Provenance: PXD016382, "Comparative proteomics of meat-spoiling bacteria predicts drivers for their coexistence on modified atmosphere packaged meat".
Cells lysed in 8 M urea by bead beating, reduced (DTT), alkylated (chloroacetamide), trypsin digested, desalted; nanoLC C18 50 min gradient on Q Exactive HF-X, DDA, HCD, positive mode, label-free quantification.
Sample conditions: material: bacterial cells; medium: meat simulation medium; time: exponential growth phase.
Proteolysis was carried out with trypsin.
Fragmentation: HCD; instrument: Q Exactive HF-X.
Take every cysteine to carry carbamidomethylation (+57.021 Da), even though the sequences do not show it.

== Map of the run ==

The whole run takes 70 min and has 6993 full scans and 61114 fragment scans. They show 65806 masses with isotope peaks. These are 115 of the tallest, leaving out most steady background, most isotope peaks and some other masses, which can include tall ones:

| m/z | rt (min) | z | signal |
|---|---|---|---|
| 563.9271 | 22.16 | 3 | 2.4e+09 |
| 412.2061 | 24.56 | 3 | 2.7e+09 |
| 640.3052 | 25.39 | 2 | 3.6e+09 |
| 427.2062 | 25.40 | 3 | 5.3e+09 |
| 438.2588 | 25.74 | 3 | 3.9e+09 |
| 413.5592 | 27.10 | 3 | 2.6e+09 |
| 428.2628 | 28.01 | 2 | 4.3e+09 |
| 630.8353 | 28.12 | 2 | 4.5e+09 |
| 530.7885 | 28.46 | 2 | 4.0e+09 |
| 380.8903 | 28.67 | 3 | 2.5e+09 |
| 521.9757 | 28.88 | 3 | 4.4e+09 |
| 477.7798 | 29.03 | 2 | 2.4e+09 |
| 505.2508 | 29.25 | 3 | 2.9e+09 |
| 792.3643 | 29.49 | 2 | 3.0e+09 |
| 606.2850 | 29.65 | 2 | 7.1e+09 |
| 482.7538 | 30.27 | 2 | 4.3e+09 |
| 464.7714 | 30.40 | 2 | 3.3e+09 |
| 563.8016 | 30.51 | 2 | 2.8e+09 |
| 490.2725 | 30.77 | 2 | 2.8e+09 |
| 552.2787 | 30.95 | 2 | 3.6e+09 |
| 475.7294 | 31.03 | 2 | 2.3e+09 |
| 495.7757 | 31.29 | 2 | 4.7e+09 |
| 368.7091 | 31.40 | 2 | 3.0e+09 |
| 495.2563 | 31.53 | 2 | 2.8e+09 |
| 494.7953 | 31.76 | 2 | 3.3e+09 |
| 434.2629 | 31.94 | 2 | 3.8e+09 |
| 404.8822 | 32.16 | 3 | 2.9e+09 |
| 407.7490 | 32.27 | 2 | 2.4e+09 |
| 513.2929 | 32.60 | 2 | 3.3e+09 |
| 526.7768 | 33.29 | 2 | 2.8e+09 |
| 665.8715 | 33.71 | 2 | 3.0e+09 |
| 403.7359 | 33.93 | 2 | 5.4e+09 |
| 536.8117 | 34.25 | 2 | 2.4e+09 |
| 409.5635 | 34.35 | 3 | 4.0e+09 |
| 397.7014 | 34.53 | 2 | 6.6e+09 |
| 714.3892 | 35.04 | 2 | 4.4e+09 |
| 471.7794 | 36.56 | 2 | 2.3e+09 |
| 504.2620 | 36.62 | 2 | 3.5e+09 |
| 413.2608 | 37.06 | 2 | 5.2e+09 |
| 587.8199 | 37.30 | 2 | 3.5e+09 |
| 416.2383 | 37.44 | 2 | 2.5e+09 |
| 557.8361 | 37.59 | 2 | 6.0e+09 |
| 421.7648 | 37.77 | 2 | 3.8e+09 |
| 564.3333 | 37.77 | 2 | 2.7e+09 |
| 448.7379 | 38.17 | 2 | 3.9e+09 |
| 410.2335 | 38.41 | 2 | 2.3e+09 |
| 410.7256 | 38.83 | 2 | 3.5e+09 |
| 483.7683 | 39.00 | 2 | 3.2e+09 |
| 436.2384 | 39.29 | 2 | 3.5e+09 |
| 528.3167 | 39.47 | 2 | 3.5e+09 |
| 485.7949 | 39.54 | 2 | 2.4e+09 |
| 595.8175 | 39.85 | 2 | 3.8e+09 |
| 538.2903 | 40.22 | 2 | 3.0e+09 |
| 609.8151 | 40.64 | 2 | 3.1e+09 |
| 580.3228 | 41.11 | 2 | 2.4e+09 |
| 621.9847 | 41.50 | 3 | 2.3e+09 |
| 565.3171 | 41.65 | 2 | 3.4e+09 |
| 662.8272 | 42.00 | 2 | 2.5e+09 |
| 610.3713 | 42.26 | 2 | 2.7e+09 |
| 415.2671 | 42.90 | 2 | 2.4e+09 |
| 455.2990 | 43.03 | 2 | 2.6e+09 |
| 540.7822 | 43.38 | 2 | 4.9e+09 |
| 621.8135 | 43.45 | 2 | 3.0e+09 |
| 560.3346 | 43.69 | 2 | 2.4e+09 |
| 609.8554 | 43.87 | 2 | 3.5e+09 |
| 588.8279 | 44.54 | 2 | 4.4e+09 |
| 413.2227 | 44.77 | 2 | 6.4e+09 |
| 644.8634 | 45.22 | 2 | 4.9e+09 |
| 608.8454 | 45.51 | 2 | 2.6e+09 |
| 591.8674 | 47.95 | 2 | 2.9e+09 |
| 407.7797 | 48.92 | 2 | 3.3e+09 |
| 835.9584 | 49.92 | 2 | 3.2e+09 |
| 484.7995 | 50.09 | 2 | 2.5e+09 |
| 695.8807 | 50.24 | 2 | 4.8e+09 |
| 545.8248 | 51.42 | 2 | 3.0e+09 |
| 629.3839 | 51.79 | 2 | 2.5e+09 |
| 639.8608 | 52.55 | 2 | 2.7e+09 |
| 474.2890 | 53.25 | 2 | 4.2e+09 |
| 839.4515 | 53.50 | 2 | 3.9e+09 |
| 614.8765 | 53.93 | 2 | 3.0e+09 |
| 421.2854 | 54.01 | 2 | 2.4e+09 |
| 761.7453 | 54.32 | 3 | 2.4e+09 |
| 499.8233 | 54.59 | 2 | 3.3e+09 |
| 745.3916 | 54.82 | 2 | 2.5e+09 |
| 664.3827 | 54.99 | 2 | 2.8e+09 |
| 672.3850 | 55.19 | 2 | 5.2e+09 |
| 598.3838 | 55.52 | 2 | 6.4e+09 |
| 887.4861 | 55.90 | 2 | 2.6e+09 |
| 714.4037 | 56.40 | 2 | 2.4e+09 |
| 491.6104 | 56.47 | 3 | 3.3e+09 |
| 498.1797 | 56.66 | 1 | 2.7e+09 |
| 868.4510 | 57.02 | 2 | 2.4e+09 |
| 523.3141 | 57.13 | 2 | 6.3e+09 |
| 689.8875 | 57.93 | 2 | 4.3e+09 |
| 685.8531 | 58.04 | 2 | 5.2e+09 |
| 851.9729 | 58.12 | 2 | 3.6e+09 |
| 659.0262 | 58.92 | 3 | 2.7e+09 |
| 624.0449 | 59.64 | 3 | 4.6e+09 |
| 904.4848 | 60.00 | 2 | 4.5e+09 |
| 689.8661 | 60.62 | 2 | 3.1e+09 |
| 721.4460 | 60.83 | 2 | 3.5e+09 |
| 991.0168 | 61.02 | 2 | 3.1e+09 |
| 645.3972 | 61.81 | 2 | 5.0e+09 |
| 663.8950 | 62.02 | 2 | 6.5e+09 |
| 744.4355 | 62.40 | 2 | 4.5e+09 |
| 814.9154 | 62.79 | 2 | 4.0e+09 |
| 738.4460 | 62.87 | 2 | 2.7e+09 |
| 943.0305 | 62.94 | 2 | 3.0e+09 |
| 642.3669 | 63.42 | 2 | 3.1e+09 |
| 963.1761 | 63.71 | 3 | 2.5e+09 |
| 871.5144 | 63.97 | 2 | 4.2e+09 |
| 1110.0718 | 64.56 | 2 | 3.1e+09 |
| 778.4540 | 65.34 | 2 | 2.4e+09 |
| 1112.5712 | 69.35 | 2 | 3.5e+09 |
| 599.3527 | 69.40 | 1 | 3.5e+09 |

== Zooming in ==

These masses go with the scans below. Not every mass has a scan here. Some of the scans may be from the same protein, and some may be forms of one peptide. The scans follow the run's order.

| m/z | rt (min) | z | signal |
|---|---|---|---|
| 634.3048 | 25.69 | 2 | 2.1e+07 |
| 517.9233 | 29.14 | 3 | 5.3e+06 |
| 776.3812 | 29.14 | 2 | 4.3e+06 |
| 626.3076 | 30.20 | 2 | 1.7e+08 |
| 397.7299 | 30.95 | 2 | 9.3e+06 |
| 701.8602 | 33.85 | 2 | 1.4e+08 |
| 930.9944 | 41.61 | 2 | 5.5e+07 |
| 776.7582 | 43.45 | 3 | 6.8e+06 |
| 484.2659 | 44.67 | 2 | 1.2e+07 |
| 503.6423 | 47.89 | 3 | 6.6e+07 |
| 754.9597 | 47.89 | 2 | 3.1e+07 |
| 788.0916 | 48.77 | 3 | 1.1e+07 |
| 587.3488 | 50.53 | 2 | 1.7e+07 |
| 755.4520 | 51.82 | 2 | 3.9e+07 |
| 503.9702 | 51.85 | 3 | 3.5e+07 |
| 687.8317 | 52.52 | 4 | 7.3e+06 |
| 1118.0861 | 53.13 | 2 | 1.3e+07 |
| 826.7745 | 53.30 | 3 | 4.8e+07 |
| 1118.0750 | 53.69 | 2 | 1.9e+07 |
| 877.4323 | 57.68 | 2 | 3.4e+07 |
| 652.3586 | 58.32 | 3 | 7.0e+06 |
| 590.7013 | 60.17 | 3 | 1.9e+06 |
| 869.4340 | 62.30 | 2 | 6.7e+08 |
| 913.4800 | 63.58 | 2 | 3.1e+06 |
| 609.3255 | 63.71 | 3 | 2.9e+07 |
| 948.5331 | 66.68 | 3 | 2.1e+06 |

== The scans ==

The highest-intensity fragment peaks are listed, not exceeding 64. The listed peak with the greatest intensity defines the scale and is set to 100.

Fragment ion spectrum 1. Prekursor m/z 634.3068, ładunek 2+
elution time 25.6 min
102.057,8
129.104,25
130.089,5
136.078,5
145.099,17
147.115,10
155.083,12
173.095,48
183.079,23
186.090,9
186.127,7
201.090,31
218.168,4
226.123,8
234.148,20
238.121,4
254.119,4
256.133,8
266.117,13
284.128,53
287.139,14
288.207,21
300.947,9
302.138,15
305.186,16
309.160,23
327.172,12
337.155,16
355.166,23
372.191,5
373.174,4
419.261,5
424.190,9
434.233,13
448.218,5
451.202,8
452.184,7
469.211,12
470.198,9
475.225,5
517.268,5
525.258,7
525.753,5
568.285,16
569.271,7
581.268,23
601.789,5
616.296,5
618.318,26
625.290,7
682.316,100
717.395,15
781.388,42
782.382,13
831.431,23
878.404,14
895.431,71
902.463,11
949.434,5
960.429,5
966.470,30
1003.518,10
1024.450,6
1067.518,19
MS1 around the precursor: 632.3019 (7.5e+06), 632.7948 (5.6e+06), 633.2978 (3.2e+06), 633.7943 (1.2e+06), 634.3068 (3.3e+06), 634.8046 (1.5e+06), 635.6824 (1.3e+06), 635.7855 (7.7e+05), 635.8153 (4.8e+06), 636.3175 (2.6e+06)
Candidate: EATANVTM[Oxidation]EASK (confidence 0.99)
Fragment assignments:
| m/z | ion |
|---|---|
| 682.32 | y6 |
| 895.43 | y8 |
| 284.13 | b3-H2O |
| 173.10 | a2 |
| 781.39 | y7 |
| 201.09 | b2 |
| 966.47 | y9 |
| 618.32 | y6-CH4SO |
| 129.10 | y1-H2O |
| 355.17 | b4-H2O |
| 831.43 | y8-CH4SO |
| 183.08 | b2-H2O |
| 581.27 | y5 |
| 234.15 | y2 |
| 1067.52 | y10 |
| 305.19 | y3 |
| 568.29 | b6-H2O |
| 302.14 | b3 |
| 287.14 | int(TAN) |
| 878.40 | y8-NH3 |
| 434.23 | y4 |
| 469.21 | b5-H2O |
| 147.12 | y1 |
| 1003.52 | y10-CH4SO |
| 186.09 | int(AN) |
| 470.20 | b5-NH3 |
| 102.06 | a1 |
| 525.26 | y10-H2O++ |
| 949.43 | y9-NH3 |
| 475.23 | y9-NH3++ |
| 525.75 | y10-NH3++ |
| 448.22 | y8++ |
| 517.27 | y5-CH4SO |
| 130.09 | y1-NH3 |
| 373.17 | b4 |

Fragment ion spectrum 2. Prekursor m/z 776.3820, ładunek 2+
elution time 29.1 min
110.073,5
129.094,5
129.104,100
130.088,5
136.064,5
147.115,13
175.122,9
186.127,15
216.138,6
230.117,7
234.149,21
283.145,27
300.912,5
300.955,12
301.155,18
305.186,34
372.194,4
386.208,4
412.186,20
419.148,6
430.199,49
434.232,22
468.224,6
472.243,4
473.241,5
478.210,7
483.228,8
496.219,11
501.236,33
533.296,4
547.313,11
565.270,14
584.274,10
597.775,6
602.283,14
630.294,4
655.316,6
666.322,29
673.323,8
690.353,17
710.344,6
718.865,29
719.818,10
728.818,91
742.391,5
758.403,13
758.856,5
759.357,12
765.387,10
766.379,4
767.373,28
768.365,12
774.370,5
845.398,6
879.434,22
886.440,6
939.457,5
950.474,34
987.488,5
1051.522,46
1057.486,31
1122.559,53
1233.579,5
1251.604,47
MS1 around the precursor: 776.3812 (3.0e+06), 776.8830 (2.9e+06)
Against scan 1, this peptide measures about 284.15 Da heavier. The peaks in common include that scan's y1, y2, y3 and y4.
Candidate: DGKEATANVTMEASK (confidence 0.99)
Fragment assignments:
| m/z | ion |
|---|---|
| 129.10 | y1-H2O |
| 1122.56 | y11 |
| 430.20 | b4 |
| 1251.60 | y12 |
| 1051.52 | y10 |
| 305.19 | y3 |
| 950.47 | y9 |
| 501.24 | b5 |
| 718.87 | y14++ |
| 666.32 | y6 |
| 767.37 | precursor-H2O++ |
| 283.15 | b3-H2O |
| 879.43 | y8 |
| 434.23 | y4 |
| 234.15 | y2 |
| 412.19 | b4-H2O |
| 301.16 | b3 |
| 690.35 | y13++ |
| 186.13 | int(GK) |
| 565.27 | y5 |
| 602.28 | b6 |
| 147.12 | y1 |
| 765.39 | y7 |
| 584.27 | b6-H2O |
| 483.23 | b5-H2O |
| 673.32 | b7 |
| 216.14 | y2-H2O |
| 886.44 | b9 |
| 655.32 | b7-H2O |
| 710.34 | y14-NH3++ |
| 130.09 | y1-NH3 |
| 473.24 | a5 |
| 987.49 | b10 |
| 386.21 | int(GKEA) |

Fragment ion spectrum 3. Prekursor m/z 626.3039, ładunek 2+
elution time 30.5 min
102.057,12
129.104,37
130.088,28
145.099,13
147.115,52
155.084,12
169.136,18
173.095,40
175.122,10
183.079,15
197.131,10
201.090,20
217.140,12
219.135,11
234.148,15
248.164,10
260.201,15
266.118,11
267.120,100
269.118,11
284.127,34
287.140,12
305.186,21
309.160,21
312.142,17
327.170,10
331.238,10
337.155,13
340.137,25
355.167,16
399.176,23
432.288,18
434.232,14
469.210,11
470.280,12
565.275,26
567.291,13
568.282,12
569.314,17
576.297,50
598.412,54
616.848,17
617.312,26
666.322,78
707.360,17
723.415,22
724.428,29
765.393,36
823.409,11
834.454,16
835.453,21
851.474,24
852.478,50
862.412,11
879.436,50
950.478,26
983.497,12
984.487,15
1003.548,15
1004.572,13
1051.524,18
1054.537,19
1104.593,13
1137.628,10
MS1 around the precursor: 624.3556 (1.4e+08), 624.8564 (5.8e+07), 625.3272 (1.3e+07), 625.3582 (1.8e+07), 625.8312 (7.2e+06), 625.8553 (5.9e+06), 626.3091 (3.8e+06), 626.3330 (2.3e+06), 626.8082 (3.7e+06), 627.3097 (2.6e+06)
Against scan 1, this peptide measures about 16.01 Da lighter. The peaks in common include that scan's b2, y1, y2, y3 and y4. Shifted by that mass: scan 1's y5 to 565.28, y6 to 666.32, y7 to 765.39, y8 to 879.44, y9 to 950.48.
Candidate: EATANVTMEASK (confidence 0.90)
Fragment assignments:
| m/z | ion |
|---|---|
| 666.32 | y6 |
| 147.12 | y1 |
| 879.44 | y8 |
| 173.10 | a2 |
| 129.10 | y1-H2O |
| 765.39 | y7 |
| 284.13 | b3-H2O |
| 130.09 | y1-NH3 |
| 565.28 | y5 |
| 950.48 | y9 |
| 305.19 | y3 |
| 201.09 | b2 |
| 1051.52 | y10 |
| 355.17 | b4-H2O |
| 183.08 | b2-H2O |
| 234.15 | y2 |
| 434.23 | y4 |
| 568.28 | b6-H2O |
| 102.06 | a1 |
| 287.14 | int(TAN) |
| 862.41 | y8-NH3 |
| 469.21 | b5-H2O |

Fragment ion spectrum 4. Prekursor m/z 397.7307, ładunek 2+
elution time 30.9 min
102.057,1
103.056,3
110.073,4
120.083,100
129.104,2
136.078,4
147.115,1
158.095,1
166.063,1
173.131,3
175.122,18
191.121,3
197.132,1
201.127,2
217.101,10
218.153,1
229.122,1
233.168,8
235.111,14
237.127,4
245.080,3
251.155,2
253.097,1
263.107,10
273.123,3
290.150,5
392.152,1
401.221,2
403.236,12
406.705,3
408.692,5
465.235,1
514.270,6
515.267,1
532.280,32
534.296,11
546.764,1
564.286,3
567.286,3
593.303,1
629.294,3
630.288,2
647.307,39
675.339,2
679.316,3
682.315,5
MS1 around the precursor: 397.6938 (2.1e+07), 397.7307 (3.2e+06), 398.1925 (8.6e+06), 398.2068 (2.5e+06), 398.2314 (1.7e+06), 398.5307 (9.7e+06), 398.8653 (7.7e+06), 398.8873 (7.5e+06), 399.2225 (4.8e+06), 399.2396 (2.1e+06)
Candidate: FLGTSAAK (confidence 0.90)
Fragment assignments:
| m/z | ion |
|---|---|
| 120.08 | imm(F) |
| 534.30 | y6 |
| 233.17 | a2 |
| 401.22 | b4-H2O |
| 201.13 | y2-NH3 |
| 147.12 | y1 |
| 218.15 | y2 |

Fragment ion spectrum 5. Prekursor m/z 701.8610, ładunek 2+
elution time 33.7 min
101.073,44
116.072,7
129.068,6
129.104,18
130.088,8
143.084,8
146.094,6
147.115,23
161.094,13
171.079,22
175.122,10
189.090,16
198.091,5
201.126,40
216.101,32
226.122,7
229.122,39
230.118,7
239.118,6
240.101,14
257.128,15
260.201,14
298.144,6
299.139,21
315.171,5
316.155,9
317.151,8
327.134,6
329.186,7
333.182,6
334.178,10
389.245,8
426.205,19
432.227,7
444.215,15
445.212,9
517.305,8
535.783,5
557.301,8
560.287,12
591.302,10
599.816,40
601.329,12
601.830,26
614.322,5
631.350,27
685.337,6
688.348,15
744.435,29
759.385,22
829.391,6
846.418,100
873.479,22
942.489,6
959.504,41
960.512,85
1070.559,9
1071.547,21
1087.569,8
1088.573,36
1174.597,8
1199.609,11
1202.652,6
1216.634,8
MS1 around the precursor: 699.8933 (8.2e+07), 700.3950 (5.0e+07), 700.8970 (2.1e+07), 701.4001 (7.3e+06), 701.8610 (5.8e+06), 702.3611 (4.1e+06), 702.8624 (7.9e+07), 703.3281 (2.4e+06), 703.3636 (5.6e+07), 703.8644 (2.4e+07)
Candidate: DLSQISAQQQER (confidence 0.99)
Fragment assignments:
| m/z | ion |
|---|---|
| 846.42 | y7 |
| 101.07 | imm(Q) |
| 959.50 | y8 |
| 201.13 | a2 |
| 229.12 | b2 |
| 759.39 | y6 |
| 426.21 | b4-H2O |
| 688.35 | y5 |
| 444.22 | b4 |
| 560.29 | y4 |
| 175.12 | y1 |
| 316.16 | b3 |
| 1174.60 | y10 |
| 557.30 | b5 |
| 1087.57 | y9 |
| 329.19 | int(LSQ) |
| 432.23 | y3 |
| 298.14 | b3-H2O |
| 829.39 | y7-NH3 |

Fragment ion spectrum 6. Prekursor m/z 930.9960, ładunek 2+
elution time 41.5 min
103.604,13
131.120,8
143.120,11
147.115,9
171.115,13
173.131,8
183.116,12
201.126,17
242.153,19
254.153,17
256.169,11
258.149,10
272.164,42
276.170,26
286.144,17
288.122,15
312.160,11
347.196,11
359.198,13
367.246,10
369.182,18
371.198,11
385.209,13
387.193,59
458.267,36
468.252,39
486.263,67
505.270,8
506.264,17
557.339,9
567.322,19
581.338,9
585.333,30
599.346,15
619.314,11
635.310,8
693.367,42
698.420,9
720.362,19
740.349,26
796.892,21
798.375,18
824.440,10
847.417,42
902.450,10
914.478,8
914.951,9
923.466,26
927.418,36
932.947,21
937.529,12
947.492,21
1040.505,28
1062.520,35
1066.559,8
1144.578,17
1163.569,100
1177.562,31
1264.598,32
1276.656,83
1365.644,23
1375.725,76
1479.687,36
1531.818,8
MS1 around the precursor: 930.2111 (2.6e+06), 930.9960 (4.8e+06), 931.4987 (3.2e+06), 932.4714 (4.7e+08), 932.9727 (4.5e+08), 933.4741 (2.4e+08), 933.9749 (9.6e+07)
Candidate: VTEGVVITDVQTNSAAEK (confidence 0.99)
Fragment assignments:
| m/z | ion |
|---|---|
| 1163.57 | y11 |
| 1276.66 | y12 |
| 1375.73 | y13 |
| 486.26 | b5 |
| 387.19 | b4 |
| 468.25 | b5-H2O |
| 458.27 | a5 |
| 1062.52 | y10 |
| 585.33 | b6 |
| 947.49 | y9 |
| 567.32 | b6-H2O |
| 720.36 | y7 |
| 369.18 | b4-H2O |
| 286.14 | int(EGV) |
| 201.13 | b2 |
| 288.12 | int(TEG) |
| 359.20 | a4 |
| 183.12 | b2-H2O |
| 619.31 | y6 |
| 256.17 | int(GVV) |
| 312.16 | b3-H2O |
| 347.20 | y3 |
| 258.15 | y2-H2O |
| 557.34 | a6 |
| 147.12 | y1 |
| 698.42 | b7 |
| 505.27 | y5 |
| 1531.82 | y15 |
| 173.13 | a2 |

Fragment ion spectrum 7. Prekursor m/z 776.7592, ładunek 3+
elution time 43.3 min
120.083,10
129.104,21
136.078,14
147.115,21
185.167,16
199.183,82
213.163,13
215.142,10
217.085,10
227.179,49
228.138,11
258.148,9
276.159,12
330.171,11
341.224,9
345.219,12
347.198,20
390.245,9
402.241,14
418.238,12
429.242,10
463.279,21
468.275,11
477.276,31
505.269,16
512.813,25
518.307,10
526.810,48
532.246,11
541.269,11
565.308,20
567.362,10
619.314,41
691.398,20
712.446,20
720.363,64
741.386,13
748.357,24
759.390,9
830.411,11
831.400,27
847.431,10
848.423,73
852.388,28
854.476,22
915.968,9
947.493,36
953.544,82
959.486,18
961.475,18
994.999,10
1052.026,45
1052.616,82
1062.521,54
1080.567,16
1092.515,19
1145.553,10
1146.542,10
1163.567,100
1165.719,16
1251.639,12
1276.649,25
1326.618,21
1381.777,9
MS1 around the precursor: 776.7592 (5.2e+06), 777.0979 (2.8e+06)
Relative to scan 6, the neutral mass is about 467.28 Da heavier. Recurring here: that scan's y3, y5, y6, y7, y9, y10, y11 and y12. Shifted by that mass: scan 6's b4 to 854.48 (b8 here), b5 to 953.54 (b9 here), b6 to 1052.62 (b10 here).
Candidate: LPEKVTEGVVITDVQTNSAAEK (confidence 0.99)
Fragment assignments:
| m/z | ion |
|---|---|
| 1163.57 | y11 |
| 953.54 | b9 |
| 1052.62 | b10 |
| 848.42 | y8 |
| 720.36 | y7 |
| 1062.52 | y10 |
| 526.81 | b10++ |
| 619.31 | y6 |
| 947.49 | y9 |
| 477.28 | b9++ |
| 831.40 | y8-NH3 |
| 1276.65 | y12 |
| 854.48 | b8 |
| 129.10 | y1-H2O |
| 147.12 | y1 |
| 347.20 | y3 |
| 691.40 | b13++ |
| 185.17 | int(VI-CO) |
| 505.27 | y5 |
| 213.16 | int(VI) |
| 276.16 | y2 |
| 418.24 | y4 |
| 330.17 | y3-NH3 |
| 830.41 | y8-H2O |
| 228.14 | int(VQ) |
| 468.28 | b9-H2O++ |
| 1146.54 | y11-NH3 |
| 217.09 | int(TD) |
| 567.36 | b5 |
| 1145.55 | y11-H2O |
| 429.24 | int(VITD) |
| 215.14 | int(IT) |
| 258.15 | y2-H2O |
| 1381.78 | b13 |
Further peaks fit a co-eluting peptide: ILYAMNVEGNTAEK/2 at m/z 776.90, with b2 227.18, b3 390.25, y7 748.36, y8 847.43, y9 961.48, y10 1092.52, y12 1326.62

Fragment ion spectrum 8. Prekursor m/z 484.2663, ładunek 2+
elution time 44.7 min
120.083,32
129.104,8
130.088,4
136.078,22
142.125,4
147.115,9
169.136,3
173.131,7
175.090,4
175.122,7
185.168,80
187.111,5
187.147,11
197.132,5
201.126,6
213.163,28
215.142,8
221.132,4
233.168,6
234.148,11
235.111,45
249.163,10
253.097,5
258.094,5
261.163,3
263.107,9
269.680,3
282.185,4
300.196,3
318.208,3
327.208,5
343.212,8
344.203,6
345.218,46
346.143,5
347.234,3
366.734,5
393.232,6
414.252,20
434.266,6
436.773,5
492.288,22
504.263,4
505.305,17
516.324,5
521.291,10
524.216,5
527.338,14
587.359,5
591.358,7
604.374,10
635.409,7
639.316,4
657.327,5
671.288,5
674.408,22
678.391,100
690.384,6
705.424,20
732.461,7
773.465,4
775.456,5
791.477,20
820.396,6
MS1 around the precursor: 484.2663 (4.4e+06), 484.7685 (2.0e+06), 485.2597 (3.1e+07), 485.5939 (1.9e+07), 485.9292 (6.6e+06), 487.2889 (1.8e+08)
Candidate: DFTVASLSK (confidence 0.99)
Fragment assignments:
| m/z | ion |
|---|---|
| 235.11 | a2 |
| 120.08 | imm(F) |
| 705.42 | y7 |
| 505.31 | y5 |
| 234.15 | y2 |
| 604.37 | y6 |
| 147.12 | y1 |
| 263.11 | b2 |
| 129.10 | y1-H2O |
| 434.27 | y4 |
| 346.14 | b3-H2O |
| 130.09 | y1-NH3 |
| 347.23 | y3 |
Further peaks fit a co-eluting peptide: ELREEYLQAFR/3 at m/z 485.26, with y1 175.12, y3 393.23, y4 521.29, b5 657.33, b6 820.40

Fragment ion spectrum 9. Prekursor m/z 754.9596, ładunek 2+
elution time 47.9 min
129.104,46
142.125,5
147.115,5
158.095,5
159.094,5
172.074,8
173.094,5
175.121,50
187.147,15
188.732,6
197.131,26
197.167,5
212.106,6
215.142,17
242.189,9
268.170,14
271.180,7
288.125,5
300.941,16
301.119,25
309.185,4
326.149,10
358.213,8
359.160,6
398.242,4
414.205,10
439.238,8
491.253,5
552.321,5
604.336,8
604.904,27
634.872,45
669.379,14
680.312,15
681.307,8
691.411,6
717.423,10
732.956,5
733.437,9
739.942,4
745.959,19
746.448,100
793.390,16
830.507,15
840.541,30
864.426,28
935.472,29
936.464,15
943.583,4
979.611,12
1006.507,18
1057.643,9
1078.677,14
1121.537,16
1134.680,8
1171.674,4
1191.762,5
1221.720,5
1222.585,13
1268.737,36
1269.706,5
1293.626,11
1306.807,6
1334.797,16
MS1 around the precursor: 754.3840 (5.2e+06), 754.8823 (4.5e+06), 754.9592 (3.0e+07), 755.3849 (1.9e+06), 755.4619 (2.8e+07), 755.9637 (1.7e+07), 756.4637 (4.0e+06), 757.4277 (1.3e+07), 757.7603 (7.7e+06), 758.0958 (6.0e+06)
Candidate: NGEIVRPVLGVSLR (confidence 0.90)
Fragment assignments:
| m/z | ion |
|---|---|
| 746.45 | precursor-NH3++ |
| 175.12 | y1 |
| 840.54 | y8 |
| 604.90 | y11++ |
| 301.12 | b3 |
| 745.96 | precursor-H2O++ |
| 1334.80 | b13 |
| 669.38 | b6 |
| 979.61 | y9-NH3 |
| 414.21 | b4 |
| 358.21 | y3-NH3 |
| 172.07 | b2 |
| 1134.68 | b11 |
| 271.18 | y2-NH3 |
| 1306.81 | a13 |
| 1221.72 | b12 |
| 158.10 | y1-NH3 |
Further peaks fit a co-eluting peptide: LTATDAAAINEFDR/2 at m/z 754.38, with b2 215.14, y5 680.31, y6 793.39, y8 935.47, y9 1006.51, y10 1121.54, y11 1222.59, y12 1293.63

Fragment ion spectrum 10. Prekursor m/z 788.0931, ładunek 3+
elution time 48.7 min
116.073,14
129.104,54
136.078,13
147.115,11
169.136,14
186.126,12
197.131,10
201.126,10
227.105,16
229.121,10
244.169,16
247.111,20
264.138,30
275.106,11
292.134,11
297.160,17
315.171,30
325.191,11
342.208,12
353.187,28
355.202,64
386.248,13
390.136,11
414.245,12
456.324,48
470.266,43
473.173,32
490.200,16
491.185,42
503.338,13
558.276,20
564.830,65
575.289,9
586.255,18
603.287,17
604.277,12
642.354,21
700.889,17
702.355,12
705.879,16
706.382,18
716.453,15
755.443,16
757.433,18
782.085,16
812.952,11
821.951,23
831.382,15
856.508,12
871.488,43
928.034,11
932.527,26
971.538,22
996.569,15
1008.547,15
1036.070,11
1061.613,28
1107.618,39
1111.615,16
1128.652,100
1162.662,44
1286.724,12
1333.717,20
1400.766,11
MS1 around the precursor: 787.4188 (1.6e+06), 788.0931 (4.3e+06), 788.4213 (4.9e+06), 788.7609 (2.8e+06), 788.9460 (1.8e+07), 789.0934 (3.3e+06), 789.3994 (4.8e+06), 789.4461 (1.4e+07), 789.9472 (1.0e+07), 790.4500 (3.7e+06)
Candidate: QYDTIVEINGTPVTDNVSLRK (confidence 0.99)
Fragment assignments:
| m/z | ion |
|---|---|
| 1128.65 | y10 |
| 564.83 | y10++ |
| 355.20 | int(GTPV) |
| 129.10 | y1-H2O |
| 871.49 | y16++ |
| 491.19 | b4-NH3 |
| 264.14 | a2 |
| 932.53 | y8 |
| 821.95 | y15++ |
| 757.43 | y14++ |
| 603.29 | b5-H2O |
| 700.89 | y13++ |
| 782.09 | precursor-H2O+++ |
| 490.20 | b4-H2O |
| 1111.62 | y10-NH3 |
| 716.45 | y6 |
| 169.14 | int(PV-CO) |
| 136.08 | imm(Y) |
| 503.34 | y4 |
| 1286.72 | y12 |
| 702.36 | b6-H2O |
| 342.21 | int(IVE) |
| 812.95 | y15-H2O++ |
| 292.13 | b2 |
| 1036.07 | y19++ |
| 147.12 | y1 |
| 390.14 | b3-NH3 |
| 1400.77 | y13 |
| 928.03 | y17++ |
| 275.11 | b2-NH3 |
| 197.13 | int(PV) |
| 229.12 | int(VE) |
Further peaks fit a co-eluting peptide: VTNVTGGYSQIPVLK/2 at m/z 788.45, with b2 201.13, b3 315.17, y4 456.32, y10 1061.61, y11 1162.66

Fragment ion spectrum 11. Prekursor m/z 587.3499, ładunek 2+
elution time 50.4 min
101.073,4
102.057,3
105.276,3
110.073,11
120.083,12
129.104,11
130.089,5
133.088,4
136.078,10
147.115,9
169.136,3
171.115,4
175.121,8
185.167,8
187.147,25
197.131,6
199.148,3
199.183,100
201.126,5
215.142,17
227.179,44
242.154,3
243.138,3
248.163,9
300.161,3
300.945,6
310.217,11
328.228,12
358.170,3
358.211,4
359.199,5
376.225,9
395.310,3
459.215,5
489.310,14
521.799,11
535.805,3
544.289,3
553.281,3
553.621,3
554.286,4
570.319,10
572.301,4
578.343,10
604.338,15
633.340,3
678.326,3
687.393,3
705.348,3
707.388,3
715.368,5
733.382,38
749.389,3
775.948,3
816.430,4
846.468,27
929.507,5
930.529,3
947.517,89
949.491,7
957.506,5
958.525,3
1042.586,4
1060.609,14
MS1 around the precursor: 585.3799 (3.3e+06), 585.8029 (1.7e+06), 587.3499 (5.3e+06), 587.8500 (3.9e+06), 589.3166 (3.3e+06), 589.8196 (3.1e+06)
Candidate: ILTLEDLQTK (confidence 0.99)
Fragment assignments:
| m/z | ion |
|---|---|
| 199.18 | a2 |
| 947.52 | y8 |
| 227.18 | b2 |
| 733.38 | y6 |
| 846.47 | y7 |
| 187.15 | int(LT-CO) |
| 215.14 | int(LT) |
| 604.34 | y5 |
| 1060.61 | y9 |
| 489.31 | y4 |
| 328.23 | b3 |
| 521.80 | y9-H2O++ |
| 310.22 | b3-H2O |
| 129.10 | y1-H2O |
| 578.34 | precursor-H2O++ |
| 147.12 | y1 |
| 376.23 | y3 |
| 248.16 | y2 |
| 197.13 | int(LT-H2O) |
| 929.51 | y8-H2O |
| 459.22 | int(TLED) |
| 130.09 | y1-NH3 |
| 715.37 | y6-H2O |
| 359.20 | y3-NH3 |
| 358.21 | y3-H2O |
| 1042.59 | y9-H2O |
| 101.07 | imm(Q) |
| 102.06 | imm(E) |
| 243.14 | int(LE) |
| 242.15 | int(LQ) |

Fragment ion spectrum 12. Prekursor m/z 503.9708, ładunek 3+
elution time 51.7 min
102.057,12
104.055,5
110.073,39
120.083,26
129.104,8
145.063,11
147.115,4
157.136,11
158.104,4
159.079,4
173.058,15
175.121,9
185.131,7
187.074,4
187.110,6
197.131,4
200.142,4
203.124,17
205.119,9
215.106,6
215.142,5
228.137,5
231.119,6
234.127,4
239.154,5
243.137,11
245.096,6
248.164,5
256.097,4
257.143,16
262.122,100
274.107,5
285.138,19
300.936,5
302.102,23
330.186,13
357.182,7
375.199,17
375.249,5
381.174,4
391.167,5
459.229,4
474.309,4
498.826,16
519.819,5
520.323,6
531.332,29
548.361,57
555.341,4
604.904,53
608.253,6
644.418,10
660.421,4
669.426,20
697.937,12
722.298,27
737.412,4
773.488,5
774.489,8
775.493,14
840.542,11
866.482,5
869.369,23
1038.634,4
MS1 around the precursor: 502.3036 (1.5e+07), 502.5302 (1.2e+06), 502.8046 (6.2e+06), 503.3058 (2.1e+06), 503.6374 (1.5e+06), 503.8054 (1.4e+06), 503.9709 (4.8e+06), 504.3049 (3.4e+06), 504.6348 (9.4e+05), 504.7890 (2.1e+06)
Compared with scan 9, this peptide measures about 0.99 Da heavier. Recurring here: that scan's y1, y8 and y11++. Shifted by that mass: scan 9's b2 to 173.06, b3 to 302.10.
Candidate: N[Deamidated]GEIVRPVLGVSLR (confidence 0.99)
Fragment assignments:
| m/z | ion |
|---|---|
| 548.36 | y10++ |
| 604.90 | y11++ |
| 531.33 | y5 |
| 302.10 | b3 |
| 669.43 | y12++ |
| 498.83 | y9++ |
| 173.06 | b2 |
| 697.94 | y13++ |
| 102.06 | imm(E) |
| 145.06 | a2 |
| 840.54 | y8 |
| 644.42 | y6 |
| 175.12 | y1 |
| 866.48 | b8 |
| 274.11 | a3 |
| 660.42 | y12-H2O++ |
| 474.31 | y4 |

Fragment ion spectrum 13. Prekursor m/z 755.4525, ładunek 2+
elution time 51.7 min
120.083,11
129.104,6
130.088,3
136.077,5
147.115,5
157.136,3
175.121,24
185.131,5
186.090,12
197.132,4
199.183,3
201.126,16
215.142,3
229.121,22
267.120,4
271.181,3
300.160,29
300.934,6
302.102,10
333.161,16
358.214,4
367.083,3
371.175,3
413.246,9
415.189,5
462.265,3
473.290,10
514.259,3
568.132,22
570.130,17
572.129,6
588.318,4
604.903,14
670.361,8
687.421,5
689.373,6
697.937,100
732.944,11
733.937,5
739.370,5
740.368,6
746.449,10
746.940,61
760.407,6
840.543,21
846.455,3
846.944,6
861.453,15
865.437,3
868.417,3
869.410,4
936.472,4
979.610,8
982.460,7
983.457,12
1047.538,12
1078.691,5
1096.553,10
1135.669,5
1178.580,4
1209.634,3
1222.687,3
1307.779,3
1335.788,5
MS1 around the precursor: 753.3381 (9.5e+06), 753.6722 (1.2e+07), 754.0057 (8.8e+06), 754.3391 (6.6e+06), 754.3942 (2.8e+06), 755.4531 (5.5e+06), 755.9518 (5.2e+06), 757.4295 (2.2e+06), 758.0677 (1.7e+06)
Same neutral mass as scan 12, in a different charge state and at about the same time. Recurring here: scan 12's b3, y1, y8, y11++ and y13++.
Candidate: N[Deamidated]GEIVRPVLGVSLR (confidence 0.99)
Fragment assignments:
| m/z | ion |
|---|---|
| 697.94 | y13++ |
| 746.94 | precursor-NH3++ |
| 300.16 | int(GEI) |
| 175.12 | y1 |
| 840.54 | y8 |
| 201.13 | int(SL) |
| 604.90 | y11++ |
| 302.10 | b3 |
| 746.45 | precursor-H2O++ |
| 979.61 | y9-NH3 |
| 670.36 | b6 |
| 1335.79 | b13 |
| 415.19 | b4 |
| 1135.67 | b11 |
| 1078.69 | y10-NH3 |
| 197.13 | int(PV) |
| 358.21 | y3-NH3 |
| 514.26 | b5 |
| 271.18 | y2-NH3 |
| 1222.69 | b12 |
| 1307.78 | a13 |

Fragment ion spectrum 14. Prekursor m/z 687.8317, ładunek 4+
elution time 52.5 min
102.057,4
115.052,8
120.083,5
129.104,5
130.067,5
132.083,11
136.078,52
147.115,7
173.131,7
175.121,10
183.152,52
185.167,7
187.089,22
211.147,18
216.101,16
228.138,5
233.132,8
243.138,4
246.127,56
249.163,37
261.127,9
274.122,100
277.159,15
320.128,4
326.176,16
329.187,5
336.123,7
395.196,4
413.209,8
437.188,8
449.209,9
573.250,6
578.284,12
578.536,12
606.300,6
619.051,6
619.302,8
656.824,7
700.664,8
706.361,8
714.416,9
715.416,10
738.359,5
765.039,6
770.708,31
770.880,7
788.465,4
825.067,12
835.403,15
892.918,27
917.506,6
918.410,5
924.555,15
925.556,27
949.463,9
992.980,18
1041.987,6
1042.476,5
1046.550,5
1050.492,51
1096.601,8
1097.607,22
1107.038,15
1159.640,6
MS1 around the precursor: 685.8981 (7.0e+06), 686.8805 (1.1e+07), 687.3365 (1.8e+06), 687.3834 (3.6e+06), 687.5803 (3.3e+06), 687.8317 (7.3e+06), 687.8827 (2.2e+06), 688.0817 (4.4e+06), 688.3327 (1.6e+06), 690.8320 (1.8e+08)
Candidate: SWYPIDSIDEEVTHSTEEEAPRR as its M+2 isotope (confidence 0.99)
Fragment assignments:
| m/z | ion |
|---|---|
| 274.12 | b2 |
| 246.13 | a2 |
| 136.08 | imm(Y) |
| 183.15 | int(PI-CO) |
| 1050.49 | y18++ |
| 770.71 | y20+++ |
| 892.92 | y15++ |
| 992.98 | y17++ |
| 211.15 | int(PI) |
| 326.18 | int(PID) |
| 1107.04 | y19++ |
| 835.40 | y14++ |
| 578.28 | y20++++ |
| 578.54 | y20++++ 13C |
| 825.07 | y21+++ |
| 175.12 | y1 |
| 949.46 | y16++ |
| 261.13 | int(YP) |
| 413.21 | int(PIDS) |
| 619.30 | y21++++ 13C |
| 233.13 | int(YP-CO) |
| 700.66 | y18+++ |
| 437.19 | b3 |
| 706.36 | y12++ |
| 656.82 | y11++ |
| 770.88 | y13++ |
| 619.05 | y21++++ |
| 1041.99 | y18-NH3++ |
| 606.30 | y10++ |
| 738.36 | y19+++ |
| 102.06 | imm(E) |

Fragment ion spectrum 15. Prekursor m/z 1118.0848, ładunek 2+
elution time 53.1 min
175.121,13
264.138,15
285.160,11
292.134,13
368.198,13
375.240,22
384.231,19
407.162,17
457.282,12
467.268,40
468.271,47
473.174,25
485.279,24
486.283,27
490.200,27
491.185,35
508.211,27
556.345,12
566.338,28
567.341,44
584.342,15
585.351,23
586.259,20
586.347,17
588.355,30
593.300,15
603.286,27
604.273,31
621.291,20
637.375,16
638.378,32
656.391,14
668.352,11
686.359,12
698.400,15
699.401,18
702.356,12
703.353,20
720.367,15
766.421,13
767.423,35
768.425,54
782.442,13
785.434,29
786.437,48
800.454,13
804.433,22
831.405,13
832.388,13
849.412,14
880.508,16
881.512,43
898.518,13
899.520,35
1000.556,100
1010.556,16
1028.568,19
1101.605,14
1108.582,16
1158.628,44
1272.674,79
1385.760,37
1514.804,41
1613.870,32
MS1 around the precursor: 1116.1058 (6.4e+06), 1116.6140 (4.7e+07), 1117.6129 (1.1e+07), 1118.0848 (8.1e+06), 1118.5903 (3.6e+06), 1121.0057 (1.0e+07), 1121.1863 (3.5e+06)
Candidate: QYDTIVEINGTPVTDNVSLR as its M+1 isotope (confidence 0.99)
Fragment assignments:
| m/z | ion |
|---|---|
| 1000.56 | y9 |
| 1272.67 | y12 |
| 1158.63 | y11 |
| 1514.80 | y14 |
| 1385.76 | y13 |
| 491.19 | b4-NH3 |
| 1613.87 | y15 |
| 604.27 | b5-NH3 |
| 588.36 | y5 |
| 508.21 | b4 |
| 603.29 | b5-H2O |
| 490.20 | b4-H2O |
| 375.24 | y3 |
| 804.43 | y7 |
| 703.35 | b6-H2O 13C |
| 621.29 | b5 |
| 407.16 | b3 |
| 1108.58 | precursor-H2O++ |
| 720.37 | b6 |
| 264.14 | a2 |
| 593.30 | a5 |
| 1101.61 | y10 |
| 849.41 | b7 |
| 292.13 | b2 |
| 831.41 | b7-H2O |
| 175.12 | y1 |
| 832.39 | b7-NH3 |
| 457.28 | y4-NH3 |
| 686.36 | y6-NH3 |
| 702.36 | b6-H2O |
| 285.16 | int(ING) |

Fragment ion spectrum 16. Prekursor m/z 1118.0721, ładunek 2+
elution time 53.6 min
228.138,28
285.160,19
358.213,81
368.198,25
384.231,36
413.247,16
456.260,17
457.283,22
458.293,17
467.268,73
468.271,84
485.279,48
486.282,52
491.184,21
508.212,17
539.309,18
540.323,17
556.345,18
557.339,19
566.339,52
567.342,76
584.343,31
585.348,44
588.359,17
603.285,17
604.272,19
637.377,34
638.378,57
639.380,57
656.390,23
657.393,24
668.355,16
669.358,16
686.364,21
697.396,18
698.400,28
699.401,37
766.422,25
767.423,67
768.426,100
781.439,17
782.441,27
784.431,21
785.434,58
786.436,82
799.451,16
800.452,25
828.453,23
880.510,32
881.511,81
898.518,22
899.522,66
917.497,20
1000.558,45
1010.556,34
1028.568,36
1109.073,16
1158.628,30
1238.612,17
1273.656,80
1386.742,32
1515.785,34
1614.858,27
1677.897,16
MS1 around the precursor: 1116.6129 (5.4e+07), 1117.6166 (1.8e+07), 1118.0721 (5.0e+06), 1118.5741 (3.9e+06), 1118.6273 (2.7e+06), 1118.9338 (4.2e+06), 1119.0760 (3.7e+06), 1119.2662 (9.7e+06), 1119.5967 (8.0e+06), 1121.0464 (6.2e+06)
Candidate: QYDTIVEIN[Deamidated]GTPVTDNVSLR (confidence 0.90)
Fragment assignments:
| m/z | ion |
|---|---|
| 358.21 | y3-NH3 |
| 1273.66 | y12 |
| 1000.56 | y9 |
| 1515.79 | y14 |
| 1386.74 | y13 |
| 1158.63 | y11 |
| 1614.86 | y15 |
| 457.28 | y4-NH3 |
| 686.36 | y6-NH3 |
| 491.18 | b4-NH3 |
| 604.27 | b5-NH3 |
| 588.36 | y5 |
| 603.29 | b5-H2O |
| 508.21 | b4 |
| 1109.07 | precursor-H2O++ |

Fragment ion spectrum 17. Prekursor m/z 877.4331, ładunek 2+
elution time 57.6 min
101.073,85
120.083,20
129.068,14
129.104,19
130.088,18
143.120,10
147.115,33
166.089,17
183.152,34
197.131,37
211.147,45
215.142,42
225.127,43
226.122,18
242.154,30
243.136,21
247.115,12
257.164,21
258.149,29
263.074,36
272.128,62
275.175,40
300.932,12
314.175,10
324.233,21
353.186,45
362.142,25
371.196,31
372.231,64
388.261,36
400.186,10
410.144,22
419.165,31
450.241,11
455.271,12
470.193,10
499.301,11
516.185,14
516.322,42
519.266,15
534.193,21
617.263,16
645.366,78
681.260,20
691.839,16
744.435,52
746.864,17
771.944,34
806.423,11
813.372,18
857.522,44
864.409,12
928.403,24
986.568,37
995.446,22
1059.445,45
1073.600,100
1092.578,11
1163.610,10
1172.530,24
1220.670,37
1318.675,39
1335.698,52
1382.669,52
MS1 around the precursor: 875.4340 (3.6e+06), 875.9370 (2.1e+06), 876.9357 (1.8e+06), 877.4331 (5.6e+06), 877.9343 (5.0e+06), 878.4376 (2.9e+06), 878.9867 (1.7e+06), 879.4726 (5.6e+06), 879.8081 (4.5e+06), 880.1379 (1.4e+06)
Candidate: GDVM[Oxidation]DFSELVEQIQK (confidence 0.99)
Fragment assignments:
| m/z | ion |
|---|---|
| 1073.60 | y9 |
| 101.07 | imm(Q) |
| 645.37 | y5 |
| 272.13 | b3 |
| 744.44 | y6 |
| 1335.70 | y11 |
| 353.19 | int(EQI-H2O) |
| 857.52 | y7 |
| 225.13 | int(EL-H2O) |
| 215.14 | int(EL-CO) |
| 516.32 | y4 |
| 275.18 | y2 |
| 1318.68 | y11-NH3 |
| 986.57 | y8 |
| 1220.67 | y10 |
| 263.07 | int(M[Oxidation]D) |
| 388.26 | y3 |
| 147.12 | y1 |
| 419.17 | b4 |
| 371.20 | int(EQI) |
| 242.15 | int(QI) |
| 258.15 | y2-NH3 |
| 362.14 | int(DVM[Oxidation]) |
| 410.14 | int(M[Oxidation]DF) |
| 243.14 | int(EL) |
| 257.16 | y2-H2O |
| 534.19 | b5 |
| 120.08 | imm(F) |
| 681.26 | b6 |
| 129.10 | y1-H2O |
| 130.09 | y1-NH3 |
| 617.26 | b6-CH4SO |
| 516.19 | b5-H2O |
| 247.12 | int(VM[Oxidation]) |
| 470.19 | b5-CH4SO |

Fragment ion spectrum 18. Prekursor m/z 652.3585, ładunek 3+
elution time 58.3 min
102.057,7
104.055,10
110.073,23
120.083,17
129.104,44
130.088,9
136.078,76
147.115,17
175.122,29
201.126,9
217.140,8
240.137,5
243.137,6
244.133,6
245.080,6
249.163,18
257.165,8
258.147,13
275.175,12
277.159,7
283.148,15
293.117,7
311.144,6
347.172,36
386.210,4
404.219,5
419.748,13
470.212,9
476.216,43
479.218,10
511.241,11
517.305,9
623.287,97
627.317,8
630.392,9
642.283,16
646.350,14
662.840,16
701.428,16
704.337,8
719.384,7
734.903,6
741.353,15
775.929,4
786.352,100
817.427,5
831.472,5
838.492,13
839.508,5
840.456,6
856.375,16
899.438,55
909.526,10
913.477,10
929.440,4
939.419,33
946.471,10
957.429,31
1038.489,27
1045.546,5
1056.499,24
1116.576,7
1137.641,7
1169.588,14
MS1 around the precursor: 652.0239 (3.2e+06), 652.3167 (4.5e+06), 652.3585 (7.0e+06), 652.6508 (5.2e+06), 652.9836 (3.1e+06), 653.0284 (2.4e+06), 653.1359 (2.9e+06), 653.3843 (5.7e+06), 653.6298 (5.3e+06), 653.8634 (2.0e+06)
Candidate: KDELSMIEVAHAILEQK as its M+1 isotope (confidence 0.99)
Fragment assignments:
| m/z | ion |
|---|---|
| 129.10 | y1-H2O |
| 110.07 | imm(H) |
| 147.12 | y1 |
| 701.43 | y6 |
| 662.84 | b12++ |
| 646.35 | precursor-NH3+++ |
| 419.75 | y7++ |
| 838.49 | y7 |
| 258.15 | y2-NH3 |
| 275.18 | y2 |
| 946.47 | b8 |
| 909.53 | y8 |
| 104.06 | imm(M) |
| 913.48 | y16++ |
| 130.09 | y1-NH3 |
| 517.31 | y4 |
| 630.39 | y5 |
| 257.17 | y2-H2O |
| 627.32 | b11++ |
| 704.34 | b6 |
| 102.06 | imm(E) |
| 719.38 | b13++ |
| 1137.64 | y10 |
| 1116.58 | b10 |
| 734.90 | y13++ |
| 840.46 | b15++ |
| 244.13 | b2 |
| 817.43 | b7 |
| 1045.55 | b9 |
| 404.22 | y3 |
| 386.21 | y3-H2O |
| 929.44 | b8-NH3 |
| 775.93 | b14++ |

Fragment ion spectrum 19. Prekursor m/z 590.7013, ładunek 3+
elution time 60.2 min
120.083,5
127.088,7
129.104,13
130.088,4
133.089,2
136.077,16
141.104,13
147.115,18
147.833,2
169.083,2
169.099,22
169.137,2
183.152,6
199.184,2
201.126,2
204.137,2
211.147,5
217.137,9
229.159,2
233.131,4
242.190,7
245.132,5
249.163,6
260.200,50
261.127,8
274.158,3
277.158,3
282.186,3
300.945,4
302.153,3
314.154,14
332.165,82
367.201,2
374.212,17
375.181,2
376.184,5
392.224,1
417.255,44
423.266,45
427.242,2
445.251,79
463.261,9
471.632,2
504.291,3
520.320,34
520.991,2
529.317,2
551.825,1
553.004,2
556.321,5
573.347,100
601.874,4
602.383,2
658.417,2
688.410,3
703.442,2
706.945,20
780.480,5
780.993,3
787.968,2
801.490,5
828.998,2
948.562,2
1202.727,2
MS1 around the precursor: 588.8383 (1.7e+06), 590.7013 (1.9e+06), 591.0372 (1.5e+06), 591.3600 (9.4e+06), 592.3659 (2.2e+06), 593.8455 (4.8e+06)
Candidate: LPFPLTVVRPGLLYGK (confidence 0.90)
Fragment assignments:
| m/z | ion |
|---|---|
| 706.95 | y13++ |
| 147.12 | y1 |
| 136.08 | imm(Y) |
| 129.10 | y1-H2O |
| 463.26 | y4-NH3 |
| 183.15 | a2 |
| 120.08 | imm(F) |
| 780.48 | y14++ |
| 211.15 | b2 |
| 130.09 | y1-NH3 |
| 601.87 | y11++ |
| 471.63 | y13+++ |
| 829.00 | y15++ |
| 658.42 | y12++ |
| 553.00 | y15+++ |
| 204.14 | y2 |
| 367.20 | y3 |
| 1202.73 | y11 |

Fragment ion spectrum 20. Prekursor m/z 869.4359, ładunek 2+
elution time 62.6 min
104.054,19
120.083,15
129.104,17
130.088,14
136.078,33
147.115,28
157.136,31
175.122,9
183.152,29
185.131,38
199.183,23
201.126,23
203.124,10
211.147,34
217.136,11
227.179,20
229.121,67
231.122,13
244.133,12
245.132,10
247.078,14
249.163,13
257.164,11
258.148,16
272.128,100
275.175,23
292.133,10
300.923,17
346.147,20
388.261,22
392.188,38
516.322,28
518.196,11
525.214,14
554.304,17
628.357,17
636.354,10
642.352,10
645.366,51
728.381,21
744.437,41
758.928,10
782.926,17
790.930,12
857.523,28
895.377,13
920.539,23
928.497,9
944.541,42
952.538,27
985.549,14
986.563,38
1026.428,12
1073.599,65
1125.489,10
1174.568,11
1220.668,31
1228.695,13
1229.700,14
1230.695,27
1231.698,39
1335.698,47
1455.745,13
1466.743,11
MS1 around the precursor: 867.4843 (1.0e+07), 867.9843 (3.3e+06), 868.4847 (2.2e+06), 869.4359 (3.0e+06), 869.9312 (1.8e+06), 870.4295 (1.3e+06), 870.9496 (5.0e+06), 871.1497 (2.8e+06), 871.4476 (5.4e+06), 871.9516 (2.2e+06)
Relative to scan 17, this peptide measures about 15.99 Da lighter. Shared peaks include that scan's y4, y5, y6, y7, y8, y9, y10 and y11. Shifted by that mass: scan 17's b5 to 518.20.
Candidate: GDVMDFSELVEQIQK (confidence 0.99)
Fragment assignments:
| m/z | ion |
|---|---|
| 272.13 | b3 |
| 229.12 | int(VE) |
| 1073.60 | y9 |
| 645.37 | y5 |
| 1335.70 | y11 |
| 744.44 | y6 |
| 986.56 | y8 |
| 1220.67 | y10 |
| 147.12 | y1 |
| 516.32 | y4 |
| 857.52 | y7 |
| 201.13 | int(VE-CO) |
| 275.18 | y2 |
| 388.26 | y3 |
| 346.15 | int(DVM) |
| 104.05 | imm(M) |
| 129.10 | y1-H2O |
| 258.15 | y2-NH3 |
| 120.08 | imm(F) |
| 247.08 | int(MD) |
| 130.09 | y1-NH3 |
| 244.13 | a3 |
| 518.20 | b5 |
| 1466.74 | y12 |
| 257.16 | y2-H2O |

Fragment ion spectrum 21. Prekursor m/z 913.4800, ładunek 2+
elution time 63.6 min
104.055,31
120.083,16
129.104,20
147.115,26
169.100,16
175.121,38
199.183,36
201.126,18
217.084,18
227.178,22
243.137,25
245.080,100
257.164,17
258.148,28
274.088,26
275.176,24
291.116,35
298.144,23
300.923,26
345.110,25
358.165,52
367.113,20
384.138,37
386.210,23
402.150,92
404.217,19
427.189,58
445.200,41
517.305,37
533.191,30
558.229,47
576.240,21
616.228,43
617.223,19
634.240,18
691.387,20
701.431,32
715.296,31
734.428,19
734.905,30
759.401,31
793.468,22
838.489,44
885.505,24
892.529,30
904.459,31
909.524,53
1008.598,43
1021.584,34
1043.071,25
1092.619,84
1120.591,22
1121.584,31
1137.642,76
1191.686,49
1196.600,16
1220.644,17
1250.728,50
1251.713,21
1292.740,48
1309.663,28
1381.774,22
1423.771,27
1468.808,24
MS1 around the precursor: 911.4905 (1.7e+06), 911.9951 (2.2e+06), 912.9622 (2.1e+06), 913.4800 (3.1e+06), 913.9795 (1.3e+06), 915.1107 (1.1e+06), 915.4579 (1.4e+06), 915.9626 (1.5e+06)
Candidate: DELSMIEVAHAILEQK (confidence 0.90)
Fragment assignments:
| m/z | ion |
|---|---|
| 245.08 | b2 |
| 1137.64 | y10 |
| 427.19 | b4-H2O |
| 909.52 | y8 |
| 358.17 | b3 |
| 1250.73 | y11 |
| 558.23 | b5-H2O |
| 838.49 | y7 |
| 1008.60 | y9 |
| 445.20 | b4 |
| 517.31 | y4 |
| 199.18 | int(IL-CO) |
| 701.43 | y6 |
| 104.06 | imm(M) |
| 734.91 | y13++ |
| 258.15 | y2-NH3 |
| 1309.66 | b12 |
| 147.12 | y1 |
| 243.14 | int(EL) |
| 275.18 | y2 |
| 1468.81 | y13 |
| 386.21 | y3-H2O |
| 227.18 | int(IL) |
| 1381.77 | y12 |
| 576.24 | b5 |
| 691.39 | y12++ |
| 129.10 | y1-H2O |
| 404.22 | y3 |
| 217.08 | a2 |
| 201.13 | int(LS) |
| 257.16 | y2-H2O |

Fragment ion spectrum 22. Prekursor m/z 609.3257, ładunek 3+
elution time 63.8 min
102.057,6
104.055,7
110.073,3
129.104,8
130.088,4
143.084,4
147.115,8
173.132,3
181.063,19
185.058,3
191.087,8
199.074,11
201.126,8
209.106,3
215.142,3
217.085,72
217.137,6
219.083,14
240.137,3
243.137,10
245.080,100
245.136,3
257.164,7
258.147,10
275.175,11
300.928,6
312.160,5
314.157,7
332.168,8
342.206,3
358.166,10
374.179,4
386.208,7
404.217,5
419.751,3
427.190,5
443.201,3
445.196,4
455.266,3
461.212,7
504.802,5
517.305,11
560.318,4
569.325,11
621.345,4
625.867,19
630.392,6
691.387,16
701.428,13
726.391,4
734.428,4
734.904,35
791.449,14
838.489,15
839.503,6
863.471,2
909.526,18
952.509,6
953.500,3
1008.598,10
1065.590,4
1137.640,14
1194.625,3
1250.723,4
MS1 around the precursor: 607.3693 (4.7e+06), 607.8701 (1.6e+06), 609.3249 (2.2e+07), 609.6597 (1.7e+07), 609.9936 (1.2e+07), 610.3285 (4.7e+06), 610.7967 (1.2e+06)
Same neutral mass as scan 21, at another charge and at about the same time. Recurring here: scan 21's y6, y7, y8, y9, y10, y11, y12++ and y13++.
Candidate: DELSMIEVAHAILEQK (confidence 0.99)
Fragment assignments:
| m/z | ion |
|---|---|
| 245.08 | b2 |
| 217.09 | a2 |
| 734.90 | y13++ |
| 625.87 | y11++ |
| 909.53 | y8 |
| 691.39 | y12++ |
| 838.49 | y7 |
| 219.08 | int(SM) |
| 791.45 | y14++ |
| 1137.64 | y10 |
| 701.43 | y6 |
| 275.18 | y2 |
| 517.31 | y4 |
| 569.33 | y10++ |
| 1008.60 | y9 |
| 258.15 | y2-NH3 |
| 358.17 | b3 |
| 243.14 | int(EL) |
| 129.10 | y1-H2O |
| 147.12 | y1 |
| 332.17 | int(LSM) |
| 201.13 | int(LS) |
| 191.09 | int(SM-CO) |
| 257.16 | y2-H2O |
| 104.06 | imm(M) |
| 386.21 | y3-H2O |
| 461.21 | int(ELSM) |
| 314.16 | int(LSM-H2O) |
| 630.39 | y5 |
| 102.06 | imm(E) |
| 427.19 | b4-H2O |
| 404.22 | y3 |
| 504.80 | y9++ |
| 130.09 | y1-NH3 |
| 560.32 | y10-H2O++ |
| 374.18 | int(MIE) |
| 726.39 | y13-NH3++ |
| 1250.72 | y11 |
| 445.20 | b4 |
| 419.75 | y7++ |
| 245.14 | int(MI) |
| 173.13 | int(LS-CO) |
| 215.14 | int(EL-CO) |
| 455.27 | y8++ |
| 342.21 | int(IEV) |
| 110.07 | imm(H) |
| 209.11 | int(AH) |

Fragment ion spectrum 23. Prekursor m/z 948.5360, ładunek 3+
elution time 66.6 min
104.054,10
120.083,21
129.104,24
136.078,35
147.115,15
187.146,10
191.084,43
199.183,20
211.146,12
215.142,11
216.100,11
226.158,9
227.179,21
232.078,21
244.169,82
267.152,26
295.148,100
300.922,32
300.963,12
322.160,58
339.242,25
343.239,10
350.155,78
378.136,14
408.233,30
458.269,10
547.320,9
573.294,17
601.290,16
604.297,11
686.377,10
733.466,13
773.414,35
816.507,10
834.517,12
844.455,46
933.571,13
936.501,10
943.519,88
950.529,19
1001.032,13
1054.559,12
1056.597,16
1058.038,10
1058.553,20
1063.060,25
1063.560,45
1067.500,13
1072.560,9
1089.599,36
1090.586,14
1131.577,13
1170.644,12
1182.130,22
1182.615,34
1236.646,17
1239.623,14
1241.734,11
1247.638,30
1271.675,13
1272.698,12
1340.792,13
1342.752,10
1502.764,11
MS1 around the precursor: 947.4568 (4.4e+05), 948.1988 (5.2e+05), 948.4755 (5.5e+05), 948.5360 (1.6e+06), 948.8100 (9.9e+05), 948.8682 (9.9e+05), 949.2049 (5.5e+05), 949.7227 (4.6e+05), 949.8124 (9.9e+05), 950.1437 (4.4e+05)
Candidate: FFIPLKPTPVTVCATNIVASLDDVPK as its M+1 isotope (confidence 0.99)
Fragment assignments:
| m/z | ion |
|---|---|
| 295.15 | b2 |
| 943.52 | y9 |
| 244.17 | y2 |
| 844.46 | y8 |
| 773.41 | y7 |
| 408.23 | b3 |
| 267.15 | a2 |
| 339.24 | int(PLK) |
| 129.10 | y1-H2O |
| 120.08 | imm(F) |
| 950.53 | b17++ |
| 573.29 | y5 |
| 1056.60 | y10 |
| 147.12 | y1 |
| 1340.79 | b12 |
| 1271.68 | y12 |
| 1170.64 | y11 |
| 1502.76 | y14 |
| 1241.73 | b11 |
| 458.27 | y4 |
| 343.24 | y3 |
| 686.38 | y6 |
| 1342.75 | y13 |
| 226.16 | y2-H2O |

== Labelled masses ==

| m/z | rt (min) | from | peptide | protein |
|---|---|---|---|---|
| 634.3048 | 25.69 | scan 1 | EATANVTM[Oxidation]EASK | Serine protease (A0A2R8A4C0) |
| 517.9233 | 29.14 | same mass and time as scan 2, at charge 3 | DGKEATANVTMEASK | Serine protease (A0A2R8A4C0) |
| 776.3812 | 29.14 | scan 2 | DGKEATANVTMEASK | Serine protease (A0A2R8A4C0) |
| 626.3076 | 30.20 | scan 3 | EATANVTMEASK | Serine protease (A0A2R8A4C0) |
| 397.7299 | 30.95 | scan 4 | FLGTSAAK | rpoE |
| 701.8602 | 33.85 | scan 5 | DLSQISAQQQER | Serine protease (A0A2R8A4C0) |
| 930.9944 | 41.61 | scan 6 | VTEGVVITDVQTNSAAEK | Serine protease (A0A2R8A4C0) |
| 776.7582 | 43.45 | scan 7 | LPEKVTEGVVITDVQTNSAAEK | Serine protease (A0A2R8A4C0) |
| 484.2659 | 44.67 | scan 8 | DFTVASLSK | NAD-dependent epimerase/dehydratase domain-containing protein (A0A7Z8CZR3) |
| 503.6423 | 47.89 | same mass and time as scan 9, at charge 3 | NGEIVRPVLGVSLR | Serine protease (A0A2R8A4C0) |
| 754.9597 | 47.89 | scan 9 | NGEIVRPVLGVSLR | Serine protease (A0A2R8A4C0) |
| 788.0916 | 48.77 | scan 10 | QYDTIVEINGTPVTDNVSLRK | Serine protease (A0A2R8A4C0) |
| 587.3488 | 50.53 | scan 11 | ILTLEDLQTK | NAD-dependent epimerase/dehydratase domain-containing protein (A0A7Z8CZR3) |
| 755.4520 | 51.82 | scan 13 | N[Deamidated]GEIVRPVLGVSLR | Serine protease (A0A2R8A4C0) |
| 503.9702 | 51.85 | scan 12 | N[Deamidated]GEIVRPVLGVSLR | Serine protease (A0A2R8A4C0) |
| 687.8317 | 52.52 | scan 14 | SWYPIDSIDEEVTHSTEEEAPRR as its M+2 isotope | rpoE |
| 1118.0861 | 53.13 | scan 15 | QYDTIVEINGTPVTDNVSLR as its M+1 isotope | Serine protease (A0A2R8A4C0) |
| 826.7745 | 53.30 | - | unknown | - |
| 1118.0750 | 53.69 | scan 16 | QYDTIVEIN[Deamidated]GTPVTDNVSLR | Serine protease (A0A2R8A4C0) |
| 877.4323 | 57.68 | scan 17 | GDVM[Oxidation]DFSELVEQIQK | rpoE |
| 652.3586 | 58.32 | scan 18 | KDELSMIEVAHAILEQK as its M+1 isotope | rpoE |
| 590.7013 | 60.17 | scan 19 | LPFPLTVVRPGLLYGK | NAD-dependent epimerase/dehydratase domain-containing protein (A0A7Z8CZR3) |
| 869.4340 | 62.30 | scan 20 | GDVMDFSELVEQIQK | rpoE |
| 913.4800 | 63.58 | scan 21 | DELSMIEVAHAILEQK | rpoE |
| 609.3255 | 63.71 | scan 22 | DELSMIEVAHAILEQK | rpoE |
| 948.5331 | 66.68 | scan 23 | FFIPLKPTPVTVCATNIVASLDDVPK as its M+1 isotope | NAD-dependent epimerase/dehydratase domain-containing protein (A0A7Z8CZR3) |

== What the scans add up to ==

- Scans 1, 2, 3, 5, 6, 7, 9, 10, 12, 13, 15 and 16: 8 peptides of Serine protease (CKN69_02795, A0A2R8A4C0). These scans cover residues 368-393, 397-418, 423-443 and 461-475 of its 477 residues.
- Scans 4, 14, 17, 18, 20, 21 and 22: 5 peptides of Probable DNA-directed RNA polymerase subunit delta (rpoE, A0AAW8RCF8). These scans cover residues 11-50 and 80-102 of its 199 residues.
- Scans 8, 11, 19 and 23: 4 peptides of NAD-dependent epimerase/dehydratase domain-containing protein (CKN69_05875, A0A7Z8CZR3). These scans cover residues 28-36, 145-160, 184-209 and 214-223 of its 224 residues.